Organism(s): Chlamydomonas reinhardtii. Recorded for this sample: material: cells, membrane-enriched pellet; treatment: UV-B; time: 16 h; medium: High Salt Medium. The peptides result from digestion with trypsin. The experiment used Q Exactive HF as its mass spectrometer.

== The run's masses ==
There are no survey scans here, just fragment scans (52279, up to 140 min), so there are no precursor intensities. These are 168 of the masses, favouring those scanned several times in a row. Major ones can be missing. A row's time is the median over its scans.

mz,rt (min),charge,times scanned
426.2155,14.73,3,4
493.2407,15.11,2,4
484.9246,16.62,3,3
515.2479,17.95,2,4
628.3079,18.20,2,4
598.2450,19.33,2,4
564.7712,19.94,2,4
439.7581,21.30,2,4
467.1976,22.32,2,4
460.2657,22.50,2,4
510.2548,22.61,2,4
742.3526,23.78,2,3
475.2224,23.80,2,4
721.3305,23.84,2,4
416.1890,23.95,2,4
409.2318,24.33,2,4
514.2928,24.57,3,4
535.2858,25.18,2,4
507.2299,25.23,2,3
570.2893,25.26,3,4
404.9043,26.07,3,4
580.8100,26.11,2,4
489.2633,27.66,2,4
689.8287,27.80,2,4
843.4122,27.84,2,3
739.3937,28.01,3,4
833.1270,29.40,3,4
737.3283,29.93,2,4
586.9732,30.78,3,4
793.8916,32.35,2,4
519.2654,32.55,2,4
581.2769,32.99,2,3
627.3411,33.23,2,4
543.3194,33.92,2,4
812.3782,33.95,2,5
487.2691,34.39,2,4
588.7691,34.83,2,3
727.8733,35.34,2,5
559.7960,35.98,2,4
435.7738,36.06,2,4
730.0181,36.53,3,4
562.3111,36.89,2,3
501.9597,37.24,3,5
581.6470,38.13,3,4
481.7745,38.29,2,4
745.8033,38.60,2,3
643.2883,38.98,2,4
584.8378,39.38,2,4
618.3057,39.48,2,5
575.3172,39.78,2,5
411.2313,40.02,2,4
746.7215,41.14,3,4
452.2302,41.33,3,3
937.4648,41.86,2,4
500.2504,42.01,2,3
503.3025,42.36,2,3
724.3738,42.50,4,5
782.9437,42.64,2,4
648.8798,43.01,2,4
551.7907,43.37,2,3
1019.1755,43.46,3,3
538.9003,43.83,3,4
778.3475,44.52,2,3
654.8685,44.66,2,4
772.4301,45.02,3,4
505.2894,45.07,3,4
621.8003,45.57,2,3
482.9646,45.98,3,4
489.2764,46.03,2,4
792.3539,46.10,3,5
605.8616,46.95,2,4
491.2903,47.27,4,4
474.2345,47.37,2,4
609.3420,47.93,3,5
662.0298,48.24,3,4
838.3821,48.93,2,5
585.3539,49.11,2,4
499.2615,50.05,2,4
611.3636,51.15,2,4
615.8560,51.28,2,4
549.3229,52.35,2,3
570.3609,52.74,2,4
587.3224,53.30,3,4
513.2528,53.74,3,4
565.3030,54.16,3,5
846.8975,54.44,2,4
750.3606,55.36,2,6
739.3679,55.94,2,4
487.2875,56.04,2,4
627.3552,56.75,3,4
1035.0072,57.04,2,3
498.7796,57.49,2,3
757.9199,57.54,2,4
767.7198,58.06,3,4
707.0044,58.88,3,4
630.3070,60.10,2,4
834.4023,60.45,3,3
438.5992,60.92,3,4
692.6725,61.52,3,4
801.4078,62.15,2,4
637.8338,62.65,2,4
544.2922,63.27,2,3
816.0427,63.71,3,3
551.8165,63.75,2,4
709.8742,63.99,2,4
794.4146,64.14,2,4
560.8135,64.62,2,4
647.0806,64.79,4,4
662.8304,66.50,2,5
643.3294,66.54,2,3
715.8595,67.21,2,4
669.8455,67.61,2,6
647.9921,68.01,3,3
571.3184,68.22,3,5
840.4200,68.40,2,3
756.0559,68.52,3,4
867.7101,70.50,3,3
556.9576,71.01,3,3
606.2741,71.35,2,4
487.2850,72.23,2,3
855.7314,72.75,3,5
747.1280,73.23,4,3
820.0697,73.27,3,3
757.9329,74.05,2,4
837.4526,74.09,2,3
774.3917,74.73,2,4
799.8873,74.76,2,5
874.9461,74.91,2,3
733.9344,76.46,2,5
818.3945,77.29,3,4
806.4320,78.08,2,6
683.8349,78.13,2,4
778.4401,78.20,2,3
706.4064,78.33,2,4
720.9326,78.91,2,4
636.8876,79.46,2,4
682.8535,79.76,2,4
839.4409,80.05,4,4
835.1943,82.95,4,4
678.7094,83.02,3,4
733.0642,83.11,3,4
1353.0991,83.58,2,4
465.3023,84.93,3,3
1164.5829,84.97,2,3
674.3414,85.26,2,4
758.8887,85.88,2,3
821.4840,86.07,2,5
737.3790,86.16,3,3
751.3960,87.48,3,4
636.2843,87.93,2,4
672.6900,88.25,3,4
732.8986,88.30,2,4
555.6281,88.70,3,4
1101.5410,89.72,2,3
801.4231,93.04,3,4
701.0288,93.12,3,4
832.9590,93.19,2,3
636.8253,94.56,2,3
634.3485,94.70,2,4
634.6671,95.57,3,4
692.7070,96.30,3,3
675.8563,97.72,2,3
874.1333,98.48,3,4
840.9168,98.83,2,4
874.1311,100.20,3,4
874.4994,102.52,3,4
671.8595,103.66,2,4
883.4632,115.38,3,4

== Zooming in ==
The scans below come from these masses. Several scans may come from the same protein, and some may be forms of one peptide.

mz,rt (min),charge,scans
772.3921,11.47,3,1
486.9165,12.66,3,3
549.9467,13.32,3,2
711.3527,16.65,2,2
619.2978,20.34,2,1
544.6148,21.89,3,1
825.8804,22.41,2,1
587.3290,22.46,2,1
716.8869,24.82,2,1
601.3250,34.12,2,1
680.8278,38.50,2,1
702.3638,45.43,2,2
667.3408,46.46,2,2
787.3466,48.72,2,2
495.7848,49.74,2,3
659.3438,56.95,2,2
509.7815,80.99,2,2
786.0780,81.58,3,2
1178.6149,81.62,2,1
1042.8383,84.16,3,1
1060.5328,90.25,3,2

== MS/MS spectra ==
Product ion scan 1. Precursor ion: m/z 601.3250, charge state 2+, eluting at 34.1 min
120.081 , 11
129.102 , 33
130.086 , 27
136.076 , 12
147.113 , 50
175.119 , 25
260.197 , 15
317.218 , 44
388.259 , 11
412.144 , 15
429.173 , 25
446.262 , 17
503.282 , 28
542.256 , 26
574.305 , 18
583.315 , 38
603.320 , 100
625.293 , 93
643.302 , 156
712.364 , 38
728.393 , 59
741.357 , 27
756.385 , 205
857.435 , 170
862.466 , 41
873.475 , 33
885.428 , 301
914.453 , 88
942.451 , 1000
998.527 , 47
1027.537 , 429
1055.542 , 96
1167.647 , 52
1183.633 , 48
Likeliest peptide: [Formyl]-RDELTLEGIK
Estimated probability: 80%
Interpreted peaks:
129.102  y1-H2O
130.086  y1-NH3
147.113  y1
260.197  y2
317.218  y3
412.144  b3-NH3
429.173  b3
446.262  y4
542.256  b4
625.293  b5-H2O
643.302  b5
728.393  a6
756.385  b6
857.435  a7
885.428  b7
914.453  a8
942.451  b8
1027.537  a9
1055.542  b9

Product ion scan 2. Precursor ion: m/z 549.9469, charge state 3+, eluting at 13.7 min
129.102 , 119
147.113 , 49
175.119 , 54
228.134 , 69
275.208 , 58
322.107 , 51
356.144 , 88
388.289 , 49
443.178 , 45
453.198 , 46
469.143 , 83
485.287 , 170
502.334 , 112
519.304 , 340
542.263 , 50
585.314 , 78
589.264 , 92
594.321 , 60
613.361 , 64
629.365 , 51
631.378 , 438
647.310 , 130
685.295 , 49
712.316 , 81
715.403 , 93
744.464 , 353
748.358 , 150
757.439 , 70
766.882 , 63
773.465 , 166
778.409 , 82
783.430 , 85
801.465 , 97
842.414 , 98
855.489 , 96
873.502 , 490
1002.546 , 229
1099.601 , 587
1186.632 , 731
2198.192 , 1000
Likeliest peptide: VQSM[Oxidation]SPEEIENLKK
Estimated probability: 99%
Interpreted peaks:
129.102  y1-H2O
147.113  y1
228.134  b2
275.208  y2
322.107  internal-SM[Oxidation]S
356.144  internal-PEE
388.289  y3
443.178  internal-SPEE
502.334  y4
631.378  y5
712.316  internal-PEEIEN
744.464  y6
855.489  y7-H2O
873.502  y7
1002.546  y8
1099.601  y9
1186.632  y10

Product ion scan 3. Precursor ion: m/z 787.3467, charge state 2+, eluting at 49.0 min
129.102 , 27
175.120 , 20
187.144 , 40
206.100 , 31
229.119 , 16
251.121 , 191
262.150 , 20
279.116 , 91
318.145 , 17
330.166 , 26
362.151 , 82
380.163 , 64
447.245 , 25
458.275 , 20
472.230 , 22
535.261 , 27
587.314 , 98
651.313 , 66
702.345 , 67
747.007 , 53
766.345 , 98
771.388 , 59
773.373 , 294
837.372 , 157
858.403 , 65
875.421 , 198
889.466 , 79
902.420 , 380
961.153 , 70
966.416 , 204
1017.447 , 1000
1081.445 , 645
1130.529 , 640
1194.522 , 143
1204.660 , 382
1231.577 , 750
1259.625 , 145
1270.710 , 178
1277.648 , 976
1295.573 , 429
Likeliest peptide: MFTLDEADEM[Oxidation]LSR
Estimated probability: 99%
Interpreted peaks:
175.120  y1
251.121  a2
262.150  y2
279.116  b2
330.166  internal-TLD
362.151  b3-H2O
380.163  b3
458.275  y4-CH4SO
587.314  y5-CH4SO
651.313  y5
702.345  y6-CH4SO
766.345  y6
773.373  y7-CH4SO
837.372  y7
902.420  y8-CH4SO
966.416  y8
1017.447  y9-CH4SO
1081.445  y9
1130.529  y10-CH4SO
1194.522  y10
1231.577  y11-CH4SO
1295.573  y11

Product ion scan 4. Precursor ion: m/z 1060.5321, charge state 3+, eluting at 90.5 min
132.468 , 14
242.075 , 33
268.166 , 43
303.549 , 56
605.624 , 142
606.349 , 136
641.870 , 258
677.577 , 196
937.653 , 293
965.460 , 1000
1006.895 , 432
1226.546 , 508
Likeliest peptide: GPLFFRPSLPVALVENSETC[Carbamidomethyl]PVSSESGFR
Estimated probability: 60%
Interpreted peaks:
268.166  b3
606.349  b11^2+
641.870  b12^2+
965.460  y9
1226.546  y11

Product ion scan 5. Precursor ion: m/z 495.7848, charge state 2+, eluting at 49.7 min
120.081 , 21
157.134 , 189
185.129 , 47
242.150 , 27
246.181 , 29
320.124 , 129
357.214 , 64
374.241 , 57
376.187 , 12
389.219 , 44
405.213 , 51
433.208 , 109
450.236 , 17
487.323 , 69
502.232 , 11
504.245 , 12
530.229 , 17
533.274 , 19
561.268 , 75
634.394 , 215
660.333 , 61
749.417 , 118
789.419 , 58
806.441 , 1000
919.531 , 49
Likeliest peptide: ALGDFLQVK
Estimated probability: 99%
Interpreted peaks:
120.081  imm. F
157.134  a2
185.129  b2
242.150  b3
246.181  y2
320.124  internal-GDF
357.214  y3-NH3
374.241  y3
376.187  internal-DFL
389.219  internal-FLQ
433.208  internal-LGDF
487.323  y4
504.245  b5
634.394  y5
749.417  y6
789.419  y7-NH3
806.441  y7
919.531  y8

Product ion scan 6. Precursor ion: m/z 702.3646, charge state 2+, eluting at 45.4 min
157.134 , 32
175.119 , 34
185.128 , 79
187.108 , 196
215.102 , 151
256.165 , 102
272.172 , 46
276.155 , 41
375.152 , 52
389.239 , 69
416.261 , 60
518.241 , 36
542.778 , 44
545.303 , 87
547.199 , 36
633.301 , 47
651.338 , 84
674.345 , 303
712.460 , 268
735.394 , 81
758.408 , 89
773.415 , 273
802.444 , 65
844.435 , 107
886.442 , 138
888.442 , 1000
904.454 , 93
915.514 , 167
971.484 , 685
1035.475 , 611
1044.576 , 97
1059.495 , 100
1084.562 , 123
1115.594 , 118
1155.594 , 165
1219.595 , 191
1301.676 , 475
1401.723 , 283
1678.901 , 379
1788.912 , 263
Likeliest peptide: LAALM[Oxidation]DVEEGALR
Estimated probability: 99%
Interpreted peaks:
157.134  a2
175.119  y1
185.128  b2
256.165  b3
416.261  y4
518.241  y9^2+
545.303  y5
674.345  y6
773.415  y7
888.442  y8
1035.475  y9
1084.562  y10-CH4SO
1155.594  y11-CH4SO
1219.595  y11
Likely also present: DVVTGDTLC[Carbamidomethyl]DDKAPIILEK, 3+, precursor 701.36. Ions: b2 215.102, y2 276.155, y3 389.239, y6 712.460, y11 1301.676, y16 1788.912

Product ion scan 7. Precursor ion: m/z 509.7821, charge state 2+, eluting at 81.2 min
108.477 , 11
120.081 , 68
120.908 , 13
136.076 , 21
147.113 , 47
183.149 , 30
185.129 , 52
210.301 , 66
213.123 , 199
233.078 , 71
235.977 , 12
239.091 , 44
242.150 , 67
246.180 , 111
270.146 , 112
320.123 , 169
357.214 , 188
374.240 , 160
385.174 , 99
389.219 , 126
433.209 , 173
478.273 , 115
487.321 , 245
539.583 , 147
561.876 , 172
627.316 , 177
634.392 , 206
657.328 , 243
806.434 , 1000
Compared with scan 5, this peptide measures about 27.99 Da heavier. The peaks in common include that scan's y2, y3, y4, y5 and y7. Shifted by that mass: scan 5's b2 to 213.123, b3 to 270.146.
Likeliest peptide: [Formyl]-ALGDFLQVK
Estimated probability: 85%
Interpreted peaks:
120.081  imm. F
147.113  y1
185.129  a2
213.123  b2
242.150  a3
246.180  y2
270.146  b3
320.123  internal-GDF
357.214  y3-NH3
374.240  y3
385.174  b4
389.219  internal-FLQ
433.209  internal-LGDF
487.321  y4
627.316  b6-H2O
634.392  y5
806.434  y7

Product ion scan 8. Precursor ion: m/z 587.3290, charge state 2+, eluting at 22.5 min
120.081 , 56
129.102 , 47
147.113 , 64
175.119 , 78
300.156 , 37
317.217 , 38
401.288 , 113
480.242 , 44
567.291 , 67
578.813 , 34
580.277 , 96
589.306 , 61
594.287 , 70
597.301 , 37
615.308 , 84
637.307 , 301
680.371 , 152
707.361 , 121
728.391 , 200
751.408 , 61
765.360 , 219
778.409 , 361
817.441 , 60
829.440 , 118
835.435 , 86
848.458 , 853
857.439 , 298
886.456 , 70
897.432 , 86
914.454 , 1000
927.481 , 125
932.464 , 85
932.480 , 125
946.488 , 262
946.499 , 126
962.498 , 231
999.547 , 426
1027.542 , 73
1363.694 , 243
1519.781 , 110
Likeliest peptide: RDELTLEGIK
Estimated probability: 95%
Interpreted peaks:
129.102  y1-H2O
147.113  y1
300.156  internal-LEG
317.217  y3
578.813  precursor-NH3^2+
597.301  b5-H2O
615.308  b5
728.391  b6
829.440  a7
857.439  b7
886.456  a8
897.432  b8-NH3
914.454  b8
999.547  a9
1027.542  b9

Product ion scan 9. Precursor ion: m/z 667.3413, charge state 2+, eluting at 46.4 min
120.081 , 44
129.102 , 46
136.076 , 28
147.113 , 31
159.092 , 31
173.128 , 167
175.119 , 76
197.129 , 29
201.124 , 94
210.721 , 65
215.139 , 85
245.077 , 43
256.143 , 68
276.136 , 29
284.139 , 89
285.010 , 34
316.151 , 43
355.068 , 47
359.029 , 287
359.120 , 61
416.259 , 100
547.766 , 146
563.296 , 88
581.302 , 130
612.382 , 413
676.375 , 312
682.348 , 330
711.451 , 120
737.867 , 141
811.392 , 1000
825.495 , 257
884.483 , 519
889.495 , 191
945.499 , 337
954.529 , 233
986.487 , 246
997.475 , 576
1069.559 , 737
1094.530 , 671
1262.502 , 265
Likeliest peptide: SLDENVLM[Oxidation]QLR
Estimated probability: 90%
Interpreted peaks:
173.128  a2
175.119  y1
201.124  b2
316.151  b3
416.259  y3
563.296  y4
612.382  y5-CH4SO
676.375  y5
711.451  y6-CH4SO
825.495  y7-CH4SO
889.495  y7
1069.559  y9-CH4SO

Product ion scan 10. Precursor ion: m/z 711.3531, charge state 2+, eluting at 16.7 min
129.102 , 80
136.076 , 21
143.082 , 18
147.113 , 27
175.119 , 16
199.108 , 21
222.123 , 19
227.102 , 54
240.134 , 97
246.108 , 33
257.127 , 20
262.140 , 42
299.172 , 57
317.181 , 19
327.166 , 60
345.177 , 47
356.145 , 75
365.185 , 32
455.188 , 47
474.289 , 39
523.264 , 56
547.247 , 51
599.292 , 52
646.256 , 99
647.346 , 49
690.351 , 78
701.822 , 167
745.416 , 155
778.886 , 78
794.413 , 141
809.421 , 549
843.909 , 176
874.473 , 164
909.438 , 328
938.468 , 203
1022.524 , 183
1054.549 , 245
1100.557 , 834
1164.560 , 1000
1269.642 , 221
Likeliest peptide: EKPEEPLSFM[Oxidation]AK
Estimated probability: 99%
Interpreted peaks:
129.102  y1-H2O
147.113  y1
240.134  b2-H2O
356.145  internal-PEE
365.185  y3
599.292  y5
809.421  y7
938.468  y8
1100.557  y10-CH4SO
1164.560  y10
Likely also present: SGTVVMGTQSQSVHEQLVDK, 3+, precursor 710.69. Ions: b3 246.108, y2 262.140, b4 345.177, y4 474.289, y9 1054.549, y11 1269.642

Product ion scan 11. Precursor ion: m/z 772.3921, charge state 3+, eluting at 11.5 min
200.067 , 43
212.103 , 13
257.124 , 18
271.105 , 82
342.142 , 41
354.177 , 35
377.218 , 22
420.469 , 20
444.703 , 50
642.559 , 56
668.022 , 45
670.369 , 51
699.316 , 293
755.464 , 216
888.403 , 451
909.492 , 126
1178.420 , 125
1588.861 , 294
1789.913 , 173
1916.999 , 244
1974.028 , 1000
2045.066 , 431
Likeliest peptide: [Formyl]-GGGAAGGAAEPRPSGGKPAAAAGGAAPR
Estimated probability: 35%
Interpreted peaks:
200.067  b3
257.124  internal-GGAA
271.105  b4
342.142  b5
670.369  y8
909.492  y11
1588.861  y18
1916.999  y22
1974.028  y23
2045.066  y24

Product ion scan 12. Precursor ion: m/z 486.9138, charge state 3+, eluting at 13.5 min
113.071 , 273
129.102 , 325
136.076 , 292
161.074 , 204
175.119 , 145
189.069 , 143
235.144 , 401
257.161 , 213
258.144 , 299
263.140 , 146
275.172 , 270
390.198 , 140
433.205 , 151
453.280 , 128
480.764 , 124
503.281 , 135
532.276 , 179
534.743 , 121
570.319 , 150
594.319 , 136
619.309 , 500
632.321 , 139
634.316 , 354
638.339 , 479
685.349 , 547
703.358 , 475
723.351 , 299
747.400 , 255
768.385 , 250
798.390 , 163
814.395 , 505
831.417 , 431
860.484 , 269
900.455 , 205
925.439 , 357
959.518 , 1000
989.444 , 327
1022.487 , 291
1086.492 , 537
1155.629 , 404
Likeliest peptide: GMDPVKQAEIDQK
Estimated probability: 99%
Interpreted peaks:
129.102  y1-H2O
161.074  a2
189.069  b2
257.161  y2-H2O
258.144  y2-NH3
275.172  y2
390.198  y3
453.280  internal-PVKQ
503.281  y4
632.321  y5
685.349  y6-H2O
703.358  y6
814.395  y7-NH3
831.417  y7
959.518  y8
1155.629  y10

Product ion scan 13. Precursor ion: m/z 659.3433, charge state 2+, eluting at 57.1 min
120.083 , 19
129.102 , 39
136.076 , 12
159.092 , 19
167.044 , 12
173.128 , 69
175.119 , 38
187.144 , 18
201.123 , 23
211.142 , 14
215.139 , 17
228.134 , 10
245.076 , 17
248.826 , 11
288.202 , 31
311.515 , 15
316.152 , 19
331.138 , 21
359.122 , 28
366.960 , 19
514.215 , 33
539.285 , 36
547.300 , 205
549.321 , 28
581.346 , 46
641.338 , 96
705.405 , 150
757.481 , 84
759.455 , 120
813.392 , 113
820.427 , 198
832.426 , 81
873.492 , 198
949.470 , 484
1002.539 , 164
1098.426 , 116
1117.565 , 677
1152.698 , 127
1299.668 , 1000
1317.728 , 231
Relative to scan 9, this peptide measures about 16.00 Da lighter. Recurring here: that scan's b2, b3 and y1. Moved by the same mass: scan 9's y4 to 547.300, y7 to 873.492.
Likeliest peptide: SLDENVLMQLR
Estimated probability: 99%
Interpreted peaks:
173.128  a2
175.119  y1
201.123  b2
288.202  y2
316.152  b3
359.122  internal-DEN
547.300  y4
759.455  y6
873.492  y7
1002.539  y8
1117.565  y9

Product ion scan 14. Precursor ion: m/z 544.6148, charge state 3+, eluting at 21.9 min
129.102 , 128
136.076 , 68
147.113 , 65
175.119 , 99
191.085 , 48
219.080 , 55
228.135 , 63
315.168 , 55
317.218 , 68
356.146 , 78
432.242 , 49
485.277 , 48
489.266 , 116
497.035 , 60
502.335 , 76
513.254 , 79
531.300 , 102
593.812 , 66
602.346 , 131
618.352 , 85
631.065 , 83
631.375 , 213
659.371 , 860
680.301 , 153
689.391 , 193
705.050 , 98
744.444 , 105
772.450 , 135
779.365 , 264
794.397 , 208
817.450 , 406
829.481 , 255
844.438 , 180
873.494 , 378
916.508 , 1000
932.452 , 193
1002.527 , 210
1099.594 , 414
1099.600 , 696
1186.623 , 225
Against scan 2, this peptide measures about 16.00 Da lighter. Shared peaks include scan 2's b2, y1, y4, y5, y7, y8, y9 and y10.
Likeliest peptide: VQSMSPEEIENLKK
Estimated probability: 99%
Interpreted peaks:
129.102  y1-H2O
147.113  y1
228.135  b2
315.168  b3
356.146  internal-PEE
502.335  y4
593.812  y10^2+
631.375  y5
873.494  y7
1002.527  y8
1099.600  y9
1186.623  y10

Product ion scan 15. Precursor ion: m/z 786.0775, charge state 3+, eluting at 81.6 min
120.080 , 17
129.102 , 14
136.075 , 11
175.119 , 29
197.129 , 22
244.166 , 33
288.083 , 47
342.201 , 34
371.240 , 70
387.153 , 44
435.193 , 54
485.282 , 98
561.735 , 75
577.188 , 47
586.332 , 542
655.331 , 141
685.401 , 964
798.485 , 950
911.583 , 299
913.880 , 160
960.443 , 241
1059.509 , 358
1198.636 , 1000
Likeliest peptide: LTTENIC[Carbamidomethyl]QVVGDDILVTNPVR
Estimated probability: 99%
Interpreted peaks:
175.119  y1
197.129  b2-H2O
288.083  internal-GDD
342.201  internal-DIL
371.240  y3
387.153  internal-VGDD
485.282  y4
586.332  y5
655.331  b6-NH3
685.401  y6
798.485  y7
911.583  y8
960.443  b8
1059.509  b9
1198.636  y11

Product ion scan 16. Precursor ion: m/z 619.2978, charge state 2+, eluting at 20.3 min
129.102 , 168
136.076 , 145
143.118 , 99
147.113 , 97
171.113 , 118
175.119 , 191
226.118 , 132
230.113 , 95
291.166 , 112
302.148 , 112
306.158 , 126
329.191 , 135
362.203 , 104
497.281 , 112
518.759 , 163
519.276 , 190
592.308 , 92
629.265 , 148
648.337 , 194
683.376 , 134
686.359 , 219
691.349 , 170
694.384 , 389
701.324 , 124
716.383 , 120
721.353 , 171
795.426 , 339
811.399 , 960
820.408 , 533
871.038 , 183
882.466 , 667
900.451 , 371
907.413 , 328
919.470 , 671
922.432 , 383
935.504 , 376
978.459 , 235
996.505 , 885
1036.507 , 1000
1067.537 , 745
Likeliest peptide: NSPQYEQMLK
Estimated probability: 90%
Interpreted peaks:
129.102  y1-H2O
136.076  imm. Y
147.113  y1
518.759  y8^2+
648.337  y5
811.399  y6
922.432  y7-NH3
1036.507  y8

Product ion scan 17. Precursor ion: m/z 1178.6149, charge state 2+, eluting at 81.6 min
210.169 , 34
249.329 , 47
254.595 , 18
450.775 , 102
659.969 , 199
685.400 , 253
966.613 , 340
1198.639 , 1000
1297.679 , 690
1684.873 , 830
Likeliest peptide: LTTENIC[Carbamidomethyl]QVVGDDILVTNPVR
Estimated probability: 60%
Interpreted peaks:
685.400  y6
1198.639  y11
1684.873  y15

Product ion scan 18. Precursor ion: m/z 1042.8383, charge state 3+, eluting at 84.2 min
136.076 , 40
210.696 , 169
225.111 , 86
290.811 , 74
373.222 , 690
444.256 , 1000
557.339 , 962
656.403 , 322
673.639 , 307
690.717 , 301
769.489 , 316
Likeliest peptide: TATFC[Carbamidomethyl]AGILNNIDYNSNEC[Carbamidomethyl]QALVLAPTR
Estimated probability: 60%
Interpreted peaks:
136.076  imm. Y
373.222  y3
444.256  y4
557.339  y5
656.403  y6
769.489  y7

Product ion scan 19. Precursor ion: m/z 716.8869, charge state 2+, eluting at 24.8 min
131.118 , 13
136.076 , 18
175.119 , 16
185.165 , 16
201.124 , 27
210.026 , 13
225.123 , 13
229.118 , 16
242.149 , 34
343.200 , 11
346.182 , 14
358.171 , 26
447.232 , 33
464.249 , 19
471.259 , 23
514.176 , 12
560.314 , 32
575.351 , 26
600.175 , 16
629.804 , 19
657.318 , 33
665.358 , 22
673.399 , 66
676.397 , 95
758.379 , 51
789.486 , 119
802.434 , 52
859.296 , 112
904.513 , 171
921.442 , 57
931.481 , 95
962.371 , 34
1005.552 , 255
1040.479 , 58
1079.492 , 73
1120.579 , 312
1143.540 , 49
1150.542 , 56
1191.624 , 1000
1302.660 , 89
Likeliest peptide: LQADTDITTTVVR
Estimated probability: 99%
Interpreted peaks:
175.119  y1
201.124  internal-TV
225.123  b2-NH3
229.118  internal-DI
242.149  b2
575.351  y5
676.397  y6
789.486  y7
904.513  y8
1005.552  y9
1120.579  y10
1191.624  y11
1302.660  y12-NH3

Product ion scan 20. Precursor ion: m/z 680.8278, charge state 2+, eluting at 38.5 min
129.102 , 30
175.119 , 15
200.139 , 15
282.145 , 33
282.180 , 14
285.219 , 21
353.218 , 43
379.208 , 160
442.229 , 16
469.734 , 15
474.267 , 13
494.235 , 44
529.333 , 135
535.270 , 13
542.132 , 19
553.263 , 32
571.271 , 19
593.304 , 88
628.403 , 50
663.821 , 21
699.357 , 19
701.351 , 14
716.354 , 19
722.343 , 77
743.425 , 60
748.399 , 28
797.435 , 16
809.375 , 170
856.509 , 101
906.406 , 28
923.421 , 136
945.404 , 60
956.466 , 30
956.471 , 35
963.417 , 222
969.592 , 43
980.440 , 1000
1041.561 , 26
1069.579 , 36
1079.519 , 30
Likeliest peptide: [Gln->pyro-Glu]-QVAVGNSEVDGFR
Estimated probability: 99%
Interpreted peaks:
175.119  y1
282.145  b3
379.208  y3
494.235  y4
593.304  y5
722.343  y6
809.375  y7
923.421  y8
963.417  y9-NH3
980.440  y9
1079.519  y10
Likely also present: GEAKPTDKEIIIDVPLATK, 3+, precursor 680.05. Ions: y5 529.333, y6 628.403, y7 743.425, y8 856.509, b9 956.466, y9 969.592

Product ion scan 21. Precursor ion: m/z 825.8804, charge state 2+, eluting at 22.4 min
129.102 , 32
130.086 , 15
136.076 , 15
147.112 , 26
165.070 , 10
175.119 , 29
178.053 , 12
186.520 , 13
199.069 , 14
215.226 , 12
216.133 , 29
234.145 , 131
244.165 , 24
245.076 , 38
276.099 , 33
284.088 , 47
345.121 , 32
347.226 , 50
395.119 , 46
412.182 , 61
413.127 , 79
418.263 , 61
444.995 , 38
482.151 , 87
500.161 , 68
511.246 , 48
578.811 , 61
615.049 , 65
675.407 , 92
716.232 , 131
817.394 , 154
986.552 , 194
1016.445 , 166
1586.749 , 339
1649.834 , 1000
Likeliest peptide: [Gln->pyro-Glu]-QGDESTDM[Oxidation]IKEAISK
Estimated probability: 99%
Interpreted peaks:
129.102  y1-H2O
130.086  y1-NH3
147.112  y1
216.133  y2-H2O
234.145  y2
284.088  b3
347.226  y3
395.119  b4-H2O
413.127  b4
418.263  y4
482.151  b5-H2O
500.161  b5
675.407  y6
716.232  b7
986.552  y9-CH4SO

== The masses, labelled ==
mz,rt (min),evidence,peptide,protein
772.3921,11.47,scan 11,[Formyl]-GGGAAGGAAEPRPSGGKPAAAAGGAAPR (only a guess),"Translation initiation factor eIF2B subunit delta (A0A2K3D5N4), if the peptide is right"
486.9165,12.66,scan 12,GMDPVKQAEIDQK,phosphopyruvate hydratase (A8JH98)
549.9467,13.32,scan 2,VQSM[Oxidation]SPEEIENLKK,Eukaryotic translation initiation factor 3 subunit L (A0A2K3CNQ0)
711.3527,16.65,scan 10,EKPEEPLSFM[Oxidation]AK,phosphopyruvate hydratase (A8JH98)
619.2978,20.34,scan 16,NSPQYEQMLK,Eukaryotic translation initiation factor 3 subunit L (A0A2K3CNQ0)
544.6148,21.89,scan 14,VQSMSPEEIENLKK,Eukaryotic translation initiation factor 3 subunit L (A0A2K3CNQ0)
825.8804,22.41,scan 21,[Gln->pyro-Glu]-QGDESTDM[Oxidation]IKEAISK,Uncharacterized protein (A8IVN6)
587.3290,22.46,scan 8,RDELTLEGIK,RNA helicase (A0A2K3DQS2)
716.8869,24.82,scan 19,LQADTDITTTVVR,TOC34
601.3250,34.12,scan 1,[Formyl]-RDELTLEGIK (uncertain),"RNA helicase (A0A2K3DQS2), if the peptide is right"
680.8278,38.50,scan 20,[Gln->pyro-Glu]-QVAVGNSEVDGFR,TOC34
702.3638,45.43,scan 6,LAALM[Oxidation]DVEEGALR,Eukaryotic translation initiation factor 3 subunit L (A0A2K3CNQ0)
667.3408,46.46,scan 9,SLDENVLM[Oxidation]QLR,Eukaryotic translation initiation factor 3 subunit L (A0A2K3CNQ0)
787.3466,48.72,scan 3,MFTLDEADEM[Oxidation]LSR,RNA helicase (A0A2K3DQS2)
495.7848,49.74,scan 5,ALGDFLQVK,RNA helicase (A0A2K3DQS2)
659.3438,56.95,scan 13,SLDENVLMQLR,Eukaryotic translation initiation factor 3 subunit L (A0A2K3CNQ0)
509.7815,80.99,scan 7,[Formyl]-ALGDFLQVK,RNA helicase (A0A2K3DQS2)
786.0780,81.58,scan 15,LTTENIC[Carbamidomethyl]QVVGDDILVTNPVR,phosphopyruvate hydratase (A8JH98)
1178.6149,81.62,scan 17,LTTENIC[Carbamidomethyl]QVVGDDILVTNPVR (uncertain),"phosphopyruvate hydratase (A8JH98), if the peptide is right"
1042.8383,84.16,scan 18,TATFC[Carbamidomethyl]AGILNNIDYNSNEC[Carbamidomethyl]QALVLAPTR (uncertain),"RNA helicase (A0A2K3DQS2), if the peptide is right"
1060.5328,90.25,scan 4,GPLFFRPSLPVALVENSETC[Carbamidomethyl]PVSSESGFR (uncertain),"TOC34, if the peptide is right"

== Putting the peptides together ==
- Scans 2, 6, 9, 13, 14 and 16: 4 peptides of Eukaryotic translation initiation factor 3 subunit L (CHLRE_17g697450v5, A0A2K3CNQ0). These scans cover residues 142-155, 292-301, 323-333 and 417-429 of its 530 residues.
- Scans 3, 5, 7 and 8: 3 peptides of RNA helicase (CHLRE_06g298650v5, A0A2K3DQS2). These scans cover residues 181-189, 236-248 and 296-305 of its 464 residues. Scans 1 and 18 may belong here too.
- Scans 10, 12 and 15: 3 peptides of phosphopyruvate hydratase (CHLRE_12g513200v5, A8JH98). These scans cover residues 26-37, 123-135 and 351-371 of its 477 residues. Scan 17 may belong here too.
- Scans 19 and 20: 2 peptides of Translocase of chloroplast 34 homolog, chloroplastic (TOC34, A8HYJ1). These scans cover residues 125-150 of its 397 residues. Scan 4 may belong here too.